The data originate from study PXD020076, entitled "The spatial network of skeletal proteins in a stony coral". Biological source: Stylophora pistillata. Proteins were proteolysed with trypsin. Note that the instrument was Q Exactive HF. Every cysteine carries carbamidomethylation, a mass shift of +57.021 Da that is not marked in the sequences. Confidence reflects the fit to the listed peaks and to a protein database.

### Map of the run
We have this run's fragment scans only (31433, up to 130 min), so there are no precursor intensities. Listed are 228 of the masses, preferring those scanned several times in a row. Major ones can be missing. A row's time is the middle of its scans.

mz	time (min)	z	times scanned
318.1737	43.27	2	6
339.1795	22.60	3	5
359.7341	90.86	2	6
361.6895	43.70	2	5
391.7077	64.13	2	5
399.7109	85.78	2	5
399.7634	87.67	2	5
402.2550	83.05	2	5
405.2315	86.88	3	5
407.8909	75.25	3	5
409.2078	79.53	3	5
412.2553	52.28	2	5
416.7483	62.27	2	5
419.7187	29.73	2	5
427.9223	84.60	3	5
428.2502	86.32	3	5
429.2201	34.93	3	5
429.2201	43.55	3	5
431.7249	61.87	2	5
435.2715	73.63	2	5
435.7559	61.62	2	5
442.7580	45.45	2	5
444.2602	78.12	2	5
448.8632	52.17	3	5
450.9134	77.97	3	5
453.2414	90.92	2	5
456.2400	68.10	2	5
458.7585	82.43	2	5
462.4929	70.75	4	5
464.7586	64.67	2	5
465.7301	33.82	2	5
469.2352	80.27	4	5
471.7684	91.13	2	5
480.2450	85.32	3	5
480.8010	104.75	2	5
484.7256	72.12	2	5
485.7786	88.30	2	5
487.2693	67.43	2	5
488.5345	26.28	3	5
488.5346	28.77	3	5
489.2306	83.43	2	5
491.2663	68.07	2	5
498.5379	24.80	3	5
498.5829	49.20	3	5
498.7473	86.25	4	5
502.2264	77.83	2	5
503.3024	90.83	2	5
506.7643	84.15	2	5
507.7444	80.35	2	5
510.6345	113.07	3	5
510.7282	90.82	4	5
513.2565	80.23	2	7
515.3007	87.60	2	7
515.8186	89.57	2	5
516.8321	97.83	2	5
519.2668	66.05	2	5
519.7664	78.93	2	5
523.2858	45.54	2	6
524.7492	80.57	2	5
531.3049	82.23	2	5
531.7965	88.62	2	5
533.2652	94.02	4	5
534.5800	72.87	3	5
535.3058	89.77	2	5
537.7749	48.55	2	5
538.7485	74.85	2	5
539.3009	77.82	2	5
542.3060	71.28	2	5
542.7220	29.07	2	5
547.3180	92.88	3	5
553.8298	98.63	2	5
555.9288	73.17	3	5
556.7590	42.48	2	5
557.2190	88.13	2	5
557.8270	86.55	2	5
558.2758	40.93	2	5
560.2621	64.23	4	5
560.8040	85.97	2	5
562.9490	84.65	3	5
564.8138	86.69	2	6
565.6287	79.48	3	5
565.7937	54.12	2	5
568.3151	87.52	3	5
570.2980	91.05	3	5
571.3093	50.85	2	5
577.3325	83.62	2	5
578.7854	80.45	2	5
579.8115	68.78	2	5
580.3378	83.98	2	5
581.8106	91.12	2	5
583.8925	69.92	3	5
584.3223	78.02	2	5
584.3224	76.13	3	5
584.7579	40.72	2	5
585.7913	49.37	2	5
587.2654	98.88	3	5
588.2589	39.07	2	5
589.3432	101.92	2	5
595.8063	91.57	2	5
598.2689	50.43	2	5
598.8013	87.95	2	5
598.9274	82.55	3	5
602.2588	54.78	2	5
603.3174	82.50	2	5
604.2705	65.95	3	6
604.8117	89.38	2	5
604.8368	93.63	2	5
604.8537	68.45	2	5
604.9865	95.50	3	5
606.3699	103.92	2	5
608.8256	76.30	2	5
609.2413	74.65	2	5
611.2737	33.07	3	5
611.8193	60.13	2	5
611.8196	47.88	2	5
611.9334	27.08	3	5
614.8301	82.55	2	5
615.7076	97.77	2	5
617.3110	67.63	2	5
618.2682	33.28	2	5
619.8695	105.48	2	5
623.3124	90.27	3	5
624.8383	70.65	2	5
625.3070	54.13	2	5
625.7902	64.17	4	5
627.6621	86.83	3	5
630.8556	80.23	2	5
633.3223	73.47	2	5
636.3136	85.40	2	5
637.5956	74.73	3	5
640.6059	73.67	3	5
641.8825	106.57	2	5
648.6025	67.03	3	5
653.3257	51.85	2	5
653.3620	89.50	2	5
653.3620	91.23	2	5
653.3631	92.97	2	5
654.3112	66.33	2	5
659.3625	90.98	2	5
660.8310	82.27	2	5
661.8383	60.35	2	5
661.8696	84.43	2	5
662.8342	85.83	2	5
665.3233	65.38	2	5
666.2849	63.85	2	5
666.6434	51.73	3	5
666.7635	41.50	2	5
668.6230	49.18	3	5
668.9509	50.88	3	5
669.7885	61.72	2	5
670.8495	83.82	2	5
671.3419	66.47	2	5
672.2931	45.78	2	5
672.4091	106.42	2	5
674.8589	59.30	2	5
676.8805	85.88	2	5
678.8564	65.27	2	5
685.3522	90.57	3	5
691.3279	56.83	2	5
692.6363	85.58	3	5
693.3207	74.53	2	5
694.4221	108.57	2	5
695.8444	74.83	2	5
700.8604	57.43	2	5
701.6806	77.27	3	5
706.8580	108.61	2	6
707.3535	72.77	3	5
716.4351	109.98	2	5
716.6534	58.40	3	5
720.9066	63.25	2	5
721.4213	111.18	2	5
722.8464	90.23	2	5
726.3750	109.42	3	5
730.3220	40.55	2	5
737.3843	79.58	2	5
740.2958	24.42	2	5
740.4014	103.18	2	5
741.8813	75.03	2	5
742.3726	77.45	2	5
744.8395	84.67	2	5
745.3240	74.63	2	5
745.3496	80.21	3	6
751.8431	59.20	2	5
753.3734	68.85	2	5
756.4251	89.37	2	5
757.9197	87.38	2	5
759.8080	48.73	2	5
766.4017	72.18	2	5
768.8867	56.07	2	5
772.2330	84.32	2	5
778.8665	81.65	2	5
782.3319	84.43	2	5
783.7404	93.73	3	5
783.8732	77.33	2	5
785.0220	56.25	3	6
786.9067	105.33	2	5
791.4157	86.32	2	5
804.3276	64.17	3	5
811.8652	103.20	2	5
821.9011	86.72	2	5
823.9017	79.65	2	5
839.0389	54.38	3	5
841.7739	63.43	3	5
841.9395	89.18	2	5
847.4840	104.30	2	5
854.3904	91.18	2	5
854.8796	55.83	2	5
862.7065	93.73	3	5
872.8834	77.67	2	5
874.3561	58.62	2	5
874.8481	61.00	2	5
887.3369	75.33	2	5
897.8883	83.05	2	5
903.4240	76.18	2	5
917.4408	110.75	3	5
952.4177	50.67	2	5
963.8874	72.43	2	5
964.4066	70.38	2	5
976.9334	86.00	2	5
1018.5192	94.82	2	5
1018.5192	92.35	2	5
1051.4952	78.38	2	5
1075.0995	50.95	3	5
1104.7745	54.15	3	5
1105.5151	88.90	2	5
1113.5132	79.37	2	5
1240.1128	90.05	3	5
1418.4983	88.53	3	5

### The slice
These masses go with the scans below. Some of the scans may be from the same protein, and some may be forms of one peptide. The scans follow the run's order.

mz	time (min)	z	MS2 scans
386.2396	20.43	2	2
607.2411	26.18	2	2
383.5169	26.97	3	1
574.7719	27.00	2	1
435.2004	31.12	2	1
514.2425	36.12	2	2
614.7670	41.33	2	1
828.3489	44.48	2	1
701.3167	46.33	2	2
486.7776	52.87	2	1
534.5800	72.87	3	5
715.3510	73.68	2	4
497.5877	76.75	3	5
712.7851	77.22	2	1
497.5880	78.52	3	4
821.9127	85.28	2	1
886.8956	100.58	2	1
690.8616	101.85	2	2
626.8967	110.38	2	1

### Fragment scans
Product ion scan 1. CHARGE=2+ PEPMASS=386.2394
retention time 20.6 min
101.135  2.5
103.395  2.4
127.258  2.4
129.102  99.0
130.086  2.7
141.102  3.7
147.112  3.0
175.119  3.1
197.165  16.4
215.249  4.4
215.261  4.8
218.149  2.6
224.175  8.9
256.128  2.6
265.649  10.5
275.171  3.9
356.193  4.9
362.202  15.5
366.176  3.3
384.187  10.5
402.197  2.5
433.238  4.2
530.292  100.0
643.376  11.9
Peak labels: 147.112 (y1), 218.149 (y2), 275.171 (y3), 362.202 (y4), 433.238 (y5), 530.292 (y6), 265.649 (y6++), 643.376 (y7), 129.102 (y1-H2O), 130.086 (y1-NH3), 224.175 (b2-H2O), 256.128 (internal PAS), 384.187 (internal PASGA)
Leading candidate: KLPASGAK (confidence 0.99)
Protein: UPF0577 protein KIAA1324-like (AWC38_SpisGene5271, A0A2B4SJ47)

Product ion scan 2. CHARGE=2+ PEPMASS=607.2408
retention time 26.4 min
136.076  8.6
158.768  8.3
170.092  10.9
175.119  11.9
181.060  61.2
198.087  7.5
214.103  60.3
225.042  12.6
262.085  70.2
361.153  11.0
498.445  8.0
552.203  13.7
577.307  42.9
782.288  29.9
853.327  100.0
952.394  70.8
Peak labels: 175.119 (y1), 552.203 (y4), 782.288 (y6), 853.327 (y7), 952.394 (y8), 262.085 (b2), 361.153 (b3), 198.087 (b2-CH4SO)
Leading candidate: NM[Oxidation]VATECGCR (confidence 0.99)
Protein: Protein decapentaplegic (dpp, A0A2B4R8M3)

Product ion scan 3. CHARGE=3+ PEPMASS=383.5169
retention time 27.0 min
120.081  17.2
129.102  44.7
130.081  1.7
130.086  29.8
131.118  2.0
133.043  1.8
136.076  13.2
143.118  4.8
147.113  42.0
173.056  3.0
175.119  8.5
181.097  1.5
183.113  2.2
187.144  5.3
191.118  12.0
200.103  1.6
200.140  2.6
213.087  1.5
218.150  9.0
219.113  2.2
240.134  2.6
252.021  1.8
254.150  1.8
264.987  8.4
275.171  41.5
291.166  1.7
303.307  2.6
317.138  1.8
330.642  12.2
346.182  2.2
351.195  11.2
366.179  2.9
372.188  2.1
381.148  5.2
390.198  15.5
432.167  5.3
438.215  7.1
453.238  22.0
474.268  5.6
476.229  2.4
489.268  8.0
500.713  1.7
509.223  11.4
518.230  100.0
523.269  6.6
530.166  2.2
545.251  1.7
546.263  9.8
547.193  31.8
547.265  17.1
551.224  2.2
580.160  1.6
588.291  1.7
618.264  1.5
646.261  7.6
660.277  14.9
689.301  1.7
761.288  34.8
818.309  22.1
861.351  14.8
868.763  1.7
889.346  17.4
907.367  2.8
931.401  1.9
Peak labels: 147.113 (y1), 218.150 (y2), 275.171 (y3), 390.198 (y4), 489.268 (y5), 438.215 (y8++), 518.230 (y9++), 545.251 (b4), 660.277 (b5), 330.642 (b5++), 931.401 (b8), 129.102 (y1-H2O), 130.086 (y1-NH3), 200.140 (y2-H2O), 372.188 (y4-H2O), 509.223 (y9-H2O++), 173.056 (internal DG), 317.138 (internal CR), 432.167 (internal CRD), 547.193 (internal CRDD), 133.043 (immonium C(cam))
Leading candidate: ICRDDVDGAK (confidence 0.99)
Protein: UPF0577 protein KIAA1324-like (AWC38_SpisGene5271, A0A2B4SJ47)

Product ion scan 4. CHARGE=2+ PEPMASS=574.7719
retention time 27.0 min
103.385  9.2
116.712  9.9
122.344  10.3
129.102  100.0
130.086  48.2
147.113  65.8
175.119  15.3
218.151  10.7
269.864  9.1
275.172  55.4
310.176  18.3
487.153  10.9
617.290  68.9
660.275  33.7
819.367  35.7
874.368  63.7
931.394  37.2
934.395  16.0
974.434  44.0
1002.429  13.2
The same neutral mass as scan 3, at another charge and at about the same time. Recurring here: that scan's b5, b8, y1, y2 and y3.
Peak labels: 147.113 (y1), 218.151 (y2), 275.172 (y3), 660.275 (b5), 874.368 (b7), 931.394 (b8), 1002.429 (b9), 129.102 (y1-H2O), 130.086 (y1-NH3), 974.434 (a9)
Leading candidate: ICRDDVDGAK (confidence 0.90)
Protein: UPF0577 protein KIAA1324-like (AWC38_SpisGene5271, A0A2B4SJ47)

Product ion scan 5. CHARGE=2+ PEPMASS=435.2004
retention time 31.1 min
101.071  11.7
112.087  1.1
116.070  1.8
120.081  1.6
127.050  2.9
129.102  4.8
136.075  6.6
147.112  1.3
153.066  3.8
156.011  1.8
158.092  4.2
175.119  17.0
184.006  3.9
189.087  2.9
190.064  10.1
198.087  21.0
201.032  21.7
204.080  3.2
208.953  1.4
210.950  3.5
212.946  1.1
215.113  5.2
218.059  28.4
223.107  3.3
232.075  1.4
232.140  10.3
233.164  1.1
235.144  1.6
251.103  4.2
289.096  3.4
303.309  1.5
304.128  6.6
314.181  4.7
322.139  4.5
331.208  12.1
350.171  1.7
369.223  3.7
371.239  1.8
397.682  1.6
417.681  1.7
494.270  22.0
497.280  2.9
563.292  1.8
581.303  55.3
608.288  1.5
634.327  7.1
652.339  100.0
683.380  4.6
Peak labels: 175.119 (y1), 232.140 (y2), 331.208 (y3), 494.270 (y4), 581.303 (y5), 652.339 (y6), 218.059 (b2), 289.096 (b3), 158.092 (y1-NH3), 215.113 (y2-NH3), 314.181 (y3-NH3), 563.292 (y5-H2O), 634.327 (y6-H2O), 397.682 (y7-H2O++), 190.064 (a2), 204.080 (internal CA-CO), 223.107 (internal SY-CO), 232.075 (internal CA), 251.103 (internal SY), 304.128 (internal ASY-H2O), 322.139 (internal ASY), 350.171 (internal SYV), 112.087 (immonium R-NH3), 136.075 (immonium Y)
Leading candidate: GCASYVGR (confidence 0.99)
Protein: Metalloendopeptidase (nas-15, A0A2B4REZ7)

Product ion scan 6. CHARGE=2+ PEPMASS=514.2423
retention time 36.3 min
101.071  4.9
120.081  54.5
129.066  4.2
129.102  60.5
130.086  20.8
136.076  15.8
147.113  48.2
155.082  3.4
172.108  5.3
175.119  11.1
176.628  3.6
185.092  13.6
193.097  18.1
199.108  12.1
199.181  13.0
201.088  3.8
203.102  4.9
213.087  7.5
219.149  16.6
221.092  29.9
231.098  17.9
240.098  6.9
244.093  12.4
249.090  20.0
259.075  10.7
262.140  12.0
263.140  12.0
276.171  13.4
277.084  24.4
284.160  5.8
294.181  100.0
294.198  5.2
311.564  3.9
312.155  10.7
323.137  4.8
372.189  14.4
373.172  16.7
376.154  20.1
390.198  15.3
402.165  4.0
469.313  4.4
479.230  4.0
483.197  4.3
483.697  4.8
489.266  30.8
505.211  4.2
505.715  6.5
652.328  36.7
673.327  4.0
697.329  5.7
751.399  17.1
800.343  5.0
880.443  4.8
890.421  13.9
Peak labels: 147.113 (y1), 262.140 (y2), 390.198 (y3), 489.266 (y4), 652.328 (y5), 751.399 (y6), 880.443 (y7), 277.084 (b2), 376.154 (b3), 129.102 (y1-H2O), 130.086 (y1-NH3), 372.189 (y3-H2O), 373.172 (y3-NH3), 213.087 (b2-CH4SO), 259.075 (b2-H2O), 312.155 (b3-CH4SO), 249.090 (a2), 101.071 (immonium Q), 136.076 (immonium Y)
Leading candidate: M[Oxidation]EVYVQDK (confidence 0.99)
Protein: Sortilin-related receptor (SORL1, A0A2B4RNG0)

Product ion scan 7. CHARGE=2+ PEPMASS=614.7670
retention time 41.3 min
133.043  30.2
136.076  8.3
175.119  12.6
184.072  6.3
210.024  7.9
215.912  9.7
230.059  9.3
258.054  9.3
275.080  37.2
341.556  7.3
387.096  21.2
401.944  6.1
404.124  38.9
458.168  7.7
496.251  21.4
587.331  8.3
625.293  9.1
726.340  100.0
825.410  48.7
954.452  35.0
Peak labels: 175.119 (y1), 496.251 (y4), 625.293 (y5), 726.340 (y6), 825.410 (y7), 954.452 (y8), 275.080 (b2), 404.124 (b3), 258.054 (b2-NH3), 387.096 (b3-NH3), 133.043 (a1), 136.076 (immonium Y)
Leading candidate: CNEVTEYSAR (confidence 0.99)
Protein: UPF0577 protein KIAA1324-like (AWC38_SpisGene5271, A0A2B4SJ47)

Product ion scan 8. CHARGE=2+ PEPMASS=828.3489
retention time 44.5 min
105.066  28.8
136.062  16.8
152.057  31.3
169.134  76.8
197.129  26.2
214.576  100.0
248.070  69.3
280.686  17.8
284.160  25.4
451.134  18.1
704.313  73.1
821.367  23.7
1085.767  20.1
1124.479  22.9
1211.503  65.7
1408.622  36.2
Peak labels: 821.367 (y7), 1124.479 (y10), 1211.503 (y11), 704.313 (y13++), 248.070 (b2), 284.160 (internal PVS)
Leading candidate: SCPVSSESGCISCPK at M+1 (confidence 0.90)
Protein: UPF0577 protein KIAA1324-like (AWC38_SpisGene5271, A0A2B4SJ47)

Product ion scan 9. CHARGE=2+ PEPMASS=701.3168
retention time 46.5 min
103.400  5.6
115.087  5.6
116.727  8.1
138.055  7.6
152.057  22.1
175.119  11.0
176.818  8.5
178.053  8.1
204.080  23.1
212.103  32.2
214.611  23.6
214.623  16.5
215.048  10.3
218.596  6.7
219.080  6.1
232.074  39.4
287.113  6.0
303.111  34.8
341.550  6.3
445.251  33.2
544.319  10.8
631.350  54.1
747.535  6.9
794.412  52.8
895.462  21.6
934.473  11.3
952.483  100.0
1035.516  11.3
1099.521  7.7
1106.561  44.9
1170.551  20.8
Peak labels: 175.119 (y1), 445.251 (y5), 544.319 (y6), 631.350 (y7), 794.412 (y8), 895.462 (y9), 952.483 (y10), 1099.521 (y11), 1170.551 (y12), 232.074 (b2), 303.111 (b3), 934.473 (y10-H2O), 1035.516 (y11-CH4SO), 1106.561 (y12-CH4SO), 204.080 (a2), 219.080 (internal AM[Oxidation])
Leading candidate: ACAM[Oxidation]GTYSVGGGVR (confidence 0.99)
Protein: UPF0577 protein KIAA1324-like (AWC38_SpisGene5271, A0A2B4SJ47)

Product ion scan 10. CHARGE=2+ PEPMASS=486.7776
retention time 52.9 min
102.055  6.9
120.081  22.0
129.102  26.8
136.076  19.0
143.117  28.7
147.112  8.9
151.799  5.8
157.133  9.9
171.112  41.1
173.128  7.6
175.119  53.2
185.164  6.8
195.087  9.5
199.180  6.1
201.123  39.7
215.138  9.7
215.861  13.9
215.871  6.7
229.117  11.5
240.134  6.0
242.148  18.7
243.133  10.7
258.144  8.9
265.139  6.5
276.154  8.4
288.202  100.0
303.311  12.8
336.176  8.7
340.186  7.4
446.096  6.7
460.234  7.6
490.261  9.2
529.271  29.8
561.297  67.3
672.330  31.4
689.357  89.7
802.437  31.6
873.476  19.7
Peak labels: 175.119 (y1), 288.202 (y2), 490.261 (y4), 561.297 (y5), 689.357 (y6), 802.437 (y7), 873.476 (y8), 171.112 (b2), 672.330 (y6-NH3), 336.176 (y6-H2O++), 143.117 (a2), 201.123 (internal DI-CO), 229.117 (internal DI), 242.148 (internal IQ)
Leading candidate: VAIQASDIR (confidence 0.99)
Protein: Fibronectin type-III domain-containing protein (AWC38_SpisGene15609, A0A2B4RT12)

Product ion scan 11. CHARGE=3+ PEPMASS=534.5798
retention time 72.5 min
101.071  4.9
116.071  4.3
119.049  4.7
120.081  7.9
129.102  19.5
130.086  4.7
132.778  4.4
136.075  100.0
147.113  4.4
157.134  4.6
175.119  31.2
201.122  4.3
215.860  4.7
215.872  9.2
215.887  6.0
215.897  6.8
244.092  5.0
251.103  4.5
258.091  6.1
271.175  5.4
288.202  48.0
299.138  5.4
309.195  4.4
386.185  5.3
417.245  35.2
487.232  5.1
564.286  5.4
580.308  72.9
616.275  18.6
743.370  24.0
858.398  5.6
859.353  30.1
Peak labels: 175.119 (y1), 288.202 (y2), 417.245 (y3), 580.308 (y4), 743.370 (y5), 858.398 (y6), 386.185 (b3), 487.232 (b4), 616.275 (b5), 859.353 (b7), 271.175 (y2-NH3), 244.092 (internal QD), 258.091 (internal PC), 101.071 (immonium Q), 136.075 (immonium Y)
Leading candidate: KPCTEQDYYEIR (confidence 0.99)
Protein: UPF0577 protein KIAA1324-like (AWC38_SpisGene5271, A0A2B4SJ47)

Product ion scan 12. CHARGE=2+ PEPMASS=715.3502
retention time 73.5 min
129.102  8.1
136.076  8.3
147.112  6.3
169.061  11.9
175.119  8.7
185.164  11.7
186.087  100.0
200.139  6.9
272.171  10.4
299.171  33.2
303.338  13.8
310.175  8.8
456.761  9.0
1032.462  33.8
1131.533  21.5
Peak labels: 147.112 (y1), 310.175 (y2), 1032.462 (y9), 1131.533 (y10), 186.087 (b2), 299.171 (b3), 129.102 (y1-H2O), 169.061 (b2-NH3), 136.076 (immonium Y)
Leading candidate: ANIVSGTESNFYK (confidence 0.90)
Protein: Metalloendopeptidase (nas-15, A0A2B4REZ7)

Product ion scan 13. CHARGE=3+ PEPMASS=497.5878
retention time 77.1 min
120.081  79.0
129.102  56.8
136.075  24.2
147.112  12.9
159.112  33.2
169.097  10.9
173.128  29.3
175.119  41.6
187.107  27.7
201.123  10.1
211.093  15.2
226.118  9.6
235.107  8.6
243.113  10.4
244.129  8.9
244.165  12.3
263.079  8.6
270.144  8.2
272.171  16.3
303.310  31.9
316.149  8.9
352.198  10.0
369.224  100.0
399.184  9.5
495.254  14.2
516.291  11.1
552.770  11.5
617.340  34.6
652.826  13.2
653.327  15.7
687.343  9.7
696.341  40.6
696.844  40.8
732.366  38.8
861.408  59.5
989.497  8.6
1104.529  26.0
Peak labels: 175.119 (y1), 272.171 (y2), 369.224 (y3), 516.291 (y4), 617.340 (y5), 732.366 (y6), 861.408 (y7), 989.497 (y8), 495.254 (y8++), 1104.529 (y9), 552.770 (y9++), 652.826 (y11++), 696.341 (y12++), 187.107 (b2), 352.198 (y3-NH3), 687.343 (y12-H2O++), 169.097 (b2-H2O), 159.112 (a2), 173.128 (internal SL-CO), 201.123 (internal SL), 244.129 (internal DK), 316.149 (internal SLD), 120.081 (immonium F), 653.327 (y11++ iso1), 696.844 (y12++ iso1)
Leading candidate: VSSLDKEDTFPPR (confidence 0.99)
Protein: UPF0577 protein KIAA1324-like (AWC38_SpisGene5271, A0A2B4SJ47)

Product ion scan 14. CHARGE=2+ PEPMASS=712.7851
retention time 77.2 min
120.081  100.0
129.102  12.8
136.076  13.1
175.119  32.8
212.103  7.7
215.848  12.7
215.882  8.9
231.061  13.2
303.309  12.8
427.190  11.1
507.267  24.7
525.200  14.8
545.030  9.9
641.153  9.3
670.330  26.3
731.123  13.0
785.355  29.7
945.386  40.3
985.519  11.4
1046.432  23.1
Peak labels: 175.119 (y1), 507.267 (y4), 670.330 (y5), 785.355 (y6), 945.386 (y7), 1046.432 (y8), 231.061 (b2), 120.081 (immonium F), 136.076 (immonium Y)
Leading candidate: DDFTCDYGFQR at M+1 (confidence 0.99)
Protein: Sortilin-related receptor (SORL1, A0A2B4RNG0)

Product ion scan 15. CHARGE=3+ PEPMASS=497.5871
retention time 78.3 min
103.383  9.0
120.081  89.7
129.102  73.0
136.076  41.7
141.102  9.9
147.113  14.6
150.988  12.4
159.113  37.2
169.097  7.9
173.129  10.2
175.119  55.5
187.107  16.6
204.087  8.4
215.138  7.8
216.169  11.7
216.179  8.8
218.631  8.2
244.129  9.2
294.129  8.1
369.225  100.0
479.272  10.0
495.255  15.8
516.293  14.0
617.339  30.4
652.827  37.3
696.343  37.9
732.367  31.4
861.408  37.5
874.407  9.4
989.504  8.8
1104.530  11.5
Same precursor as scan 13. Shared peaks include that scan's y5, y6, y7, y8, y8++, y9, y11++ and y12++.
Peak labels: 175.119 (y1), 369.225 (y3), 516.293 (y4), 617.339 (y5), 732.367 (y6), 861.408 (y7), 989.504 (y8), 495.255 (y8++), 1104.530 (y9), 652.827 (y11++), 696.343 (y12++), 187.107 (b2), 874.407 (b8), 169.097 (b2-H2O), 159.113 (a2), 244.129 (internal DK), 120.081 (immonium F)
Leading candidate: VSSLDKEDTFPPR (confidence 0.99)
Protein: UPF0577 protein KIAA1324-like (AWC38_SpisGene5271, A0A2B4SJ47)

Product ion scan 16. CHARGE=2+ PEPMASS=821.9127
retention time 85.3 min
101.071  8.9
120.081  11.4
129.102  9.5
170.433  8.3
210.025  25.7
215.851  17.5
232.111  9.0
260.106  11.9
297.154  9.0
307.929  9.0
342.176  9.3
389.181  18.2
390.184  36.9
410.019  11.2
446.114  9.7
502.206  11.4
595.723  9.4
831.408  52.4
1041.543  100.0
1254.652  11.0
Peak labels: 831.408 (y7), 1041.543 (y9), 1254.652 (y12), 260.106 (b2), 502.206 (b5), 129.102 (y1-H2O), 232.111 (a2), 342.176 (internal QGGV), 101.071 (immonium Q)
Leading candidate: VCQGGVPLPEEIESK at M+1 (confidence 0.90)
Protein: UPF0577 protein KIAA1324-like (AWC38_SpisGene5271, A0A2B4SJ47)

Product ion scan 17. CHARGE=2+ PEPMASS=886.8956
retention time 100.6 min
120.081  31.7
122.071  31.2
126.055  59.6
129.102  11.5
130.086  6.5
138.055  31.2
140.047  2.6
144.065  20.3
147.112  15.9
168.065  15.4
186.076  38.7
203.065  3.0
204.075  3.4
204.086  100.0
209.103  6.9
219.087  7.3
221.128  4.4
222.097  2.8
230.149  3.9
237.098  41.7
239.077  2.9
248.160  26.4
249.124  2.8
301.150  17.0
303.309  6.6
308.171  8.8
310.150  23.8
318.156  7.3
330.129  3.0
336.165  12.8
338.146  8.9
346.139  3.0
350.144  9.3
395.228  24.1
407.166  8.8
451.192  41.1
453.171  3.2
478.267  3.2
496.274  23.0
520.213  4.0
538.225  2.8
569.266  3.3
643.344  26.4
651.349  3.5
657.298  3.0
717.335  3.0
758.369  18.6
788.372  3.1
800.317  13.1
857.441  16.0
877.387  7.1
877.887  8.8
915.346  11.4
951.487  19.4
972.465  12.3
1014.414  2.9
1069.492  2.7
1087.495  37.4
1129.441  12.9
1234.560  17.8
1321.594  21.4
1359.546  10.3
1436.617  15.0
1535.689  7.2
Peak labels: -
Leading candidate: unassigned

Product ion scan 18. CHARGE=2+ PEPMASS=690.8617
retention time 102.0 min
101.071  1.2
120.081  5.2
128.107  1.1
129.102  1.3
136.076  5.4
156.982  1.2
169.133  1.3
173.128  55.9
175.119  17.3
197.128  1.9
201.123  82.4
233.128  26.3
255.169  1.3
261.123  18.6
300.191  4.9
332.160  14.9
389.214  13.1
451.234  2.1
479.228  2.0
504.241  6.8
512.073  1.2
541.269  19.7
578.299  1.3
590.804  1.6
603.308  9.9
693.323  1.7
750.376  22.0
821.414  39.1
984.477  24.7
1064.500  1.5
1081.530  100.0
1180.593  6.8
Peak labels: 175.119 (y1), 389.214 (y3), 504.241 (y4), 603.308 (y5), 750.376 (y6), 821.414 (y7), 984.477 (y8), 1081.530 (y9), 541.269 (y9++), 1180.593 (y10), 590.804 (y10++), 201.123 (b2), 300.191 (b3), 1064.500 (y9-NH3), 173.128 (a2), 169.133 (internal VP-CO), 197.128 (internal VP), 233.128 (internal PY-CO), 261.123 (internal PY), 332.160 (internal PYA), 479.228 (internal PYAF), 578.299 (internal PYAFV), 693.323 (internal PYAFVD), 120.081 (immonium F), 136.076 (immonium Y)
Leading candidate: TVVPYAFVDVDR (confidence 0.99)
Protein: Sortilin-related receptor (SORL1, A0A2B4RNG0)

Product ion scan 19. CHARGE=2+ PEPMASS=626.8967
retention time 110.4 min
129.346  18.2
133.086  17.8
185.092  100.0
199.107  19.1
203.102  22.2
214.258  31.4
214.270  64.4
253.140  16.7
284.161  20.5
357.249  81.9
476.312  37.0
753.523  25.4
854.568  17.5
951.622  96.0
Peak labels: 357.249 (y3), 753.523 (y7), 854.568 (y8), 951.622 (y9), 476.312 (y9++), 203.102 (b2), 185.092 (b2-H2O), 284.161 (b3-H2O), 199.107 (internal PT)
Leading candidate: TTVPTILGLPLK (confidence 0.90)
Protein: Apolipophorin (2, A0A2B4SDY5)

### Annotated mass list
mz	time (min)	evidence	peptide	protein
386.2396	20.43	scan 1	KLPASGAK	UPF0577 protein KIAA1324-like (A0A2B4SJ47)
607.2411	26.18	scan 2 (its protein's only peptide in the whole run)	NM[Oxidation]VATECGCR	dpp (rests on one peptide)
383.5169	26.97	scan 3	ICRDDVDGAK	UPF0577 protein KIAA1324-like (A0A2B4SJ47)
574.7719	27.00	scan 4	ICRDDVDGAK	UPF0577 protein KIAA1324-like (A0A2B4SJ47)
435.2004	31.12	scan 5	GCASYVGR	nas-15
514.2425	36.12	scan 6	M[Oxidation]EVYVQDK	SORL1
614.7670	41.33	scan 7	CNEVTEYSAR	UPF0577 protein KIAA1324-like (A0A2B4SJ47)
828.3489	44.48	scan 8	SCPVSSESGCISCPK at M+1	UPF0577 protein KIAA1324-like (A0A2B4SJ47)
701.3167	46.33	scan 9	ACAM[Oxidation]GTYSVGGGVR	UPF0577 protein KIAA1324-like (A0A2B4SJ47)
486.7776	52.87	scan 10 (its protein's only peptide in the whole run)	VAIQASDIR	Fibronectin type-III domain-containing protein (A0A2B4RT12) (rests on one peptide)
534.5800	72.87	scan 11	KPCTEQDYYEIR	UPF0577 protein KIAA1324-like (A0A2B4SJ47)
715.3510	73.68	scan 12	ANIVSGTESNFYK	nas-15
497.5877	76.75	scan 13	VSSLDKEDTFPPR	UPF0577 protein KIAA1324-like (A0A2B4SJ47)
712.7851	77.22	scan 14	DDFTCDYGFQR at M+1	SORL1
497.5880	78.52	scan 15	VSSLDKEDTFPPR	UPF0577 protein KIAA1324-like (A0A2B4SJ47)
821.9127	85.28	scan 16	VCQGGVPLPEEIESK at M+1	UPF0577 protein KIAA1324-like (A0A2B4SJ47)
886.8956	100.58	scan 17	no label	-
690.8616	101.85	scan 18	TVVPYAFVDVDR	SORL1
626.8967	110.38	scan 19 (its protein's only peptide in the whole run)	TTVPTILGLPLK	Apolipophorin (A0A2B4SDY5) (rests on one peptide)

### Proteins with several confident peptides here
- Scans 1, 3, 4, 7, 8, 9, 11, 13, 15 and 16: 8 peptides of UPF0577 protein KIAA1324-like (AWC38_SpisGene5271, A0A2B4SJ47). These scans cover residues 85-98, 196-208, 298-307, 316-327, 347-364, 586-600 and 829-843 of its 979 residues.
- Scans 5 and 12: 2 peptides of Metalloendopeptidase (nas-15, A0A2B4REZ7). These scans cover residues 122-129 and 176-188 of its 366 residues.
- Scans 6, 14 and 18: 3 peptides of Sortilin-related receptor (SORL1, A0A2B4RNG0). These scans cover residues 760-771, 1031-1041 and 1194-1201 of its 1988 residues.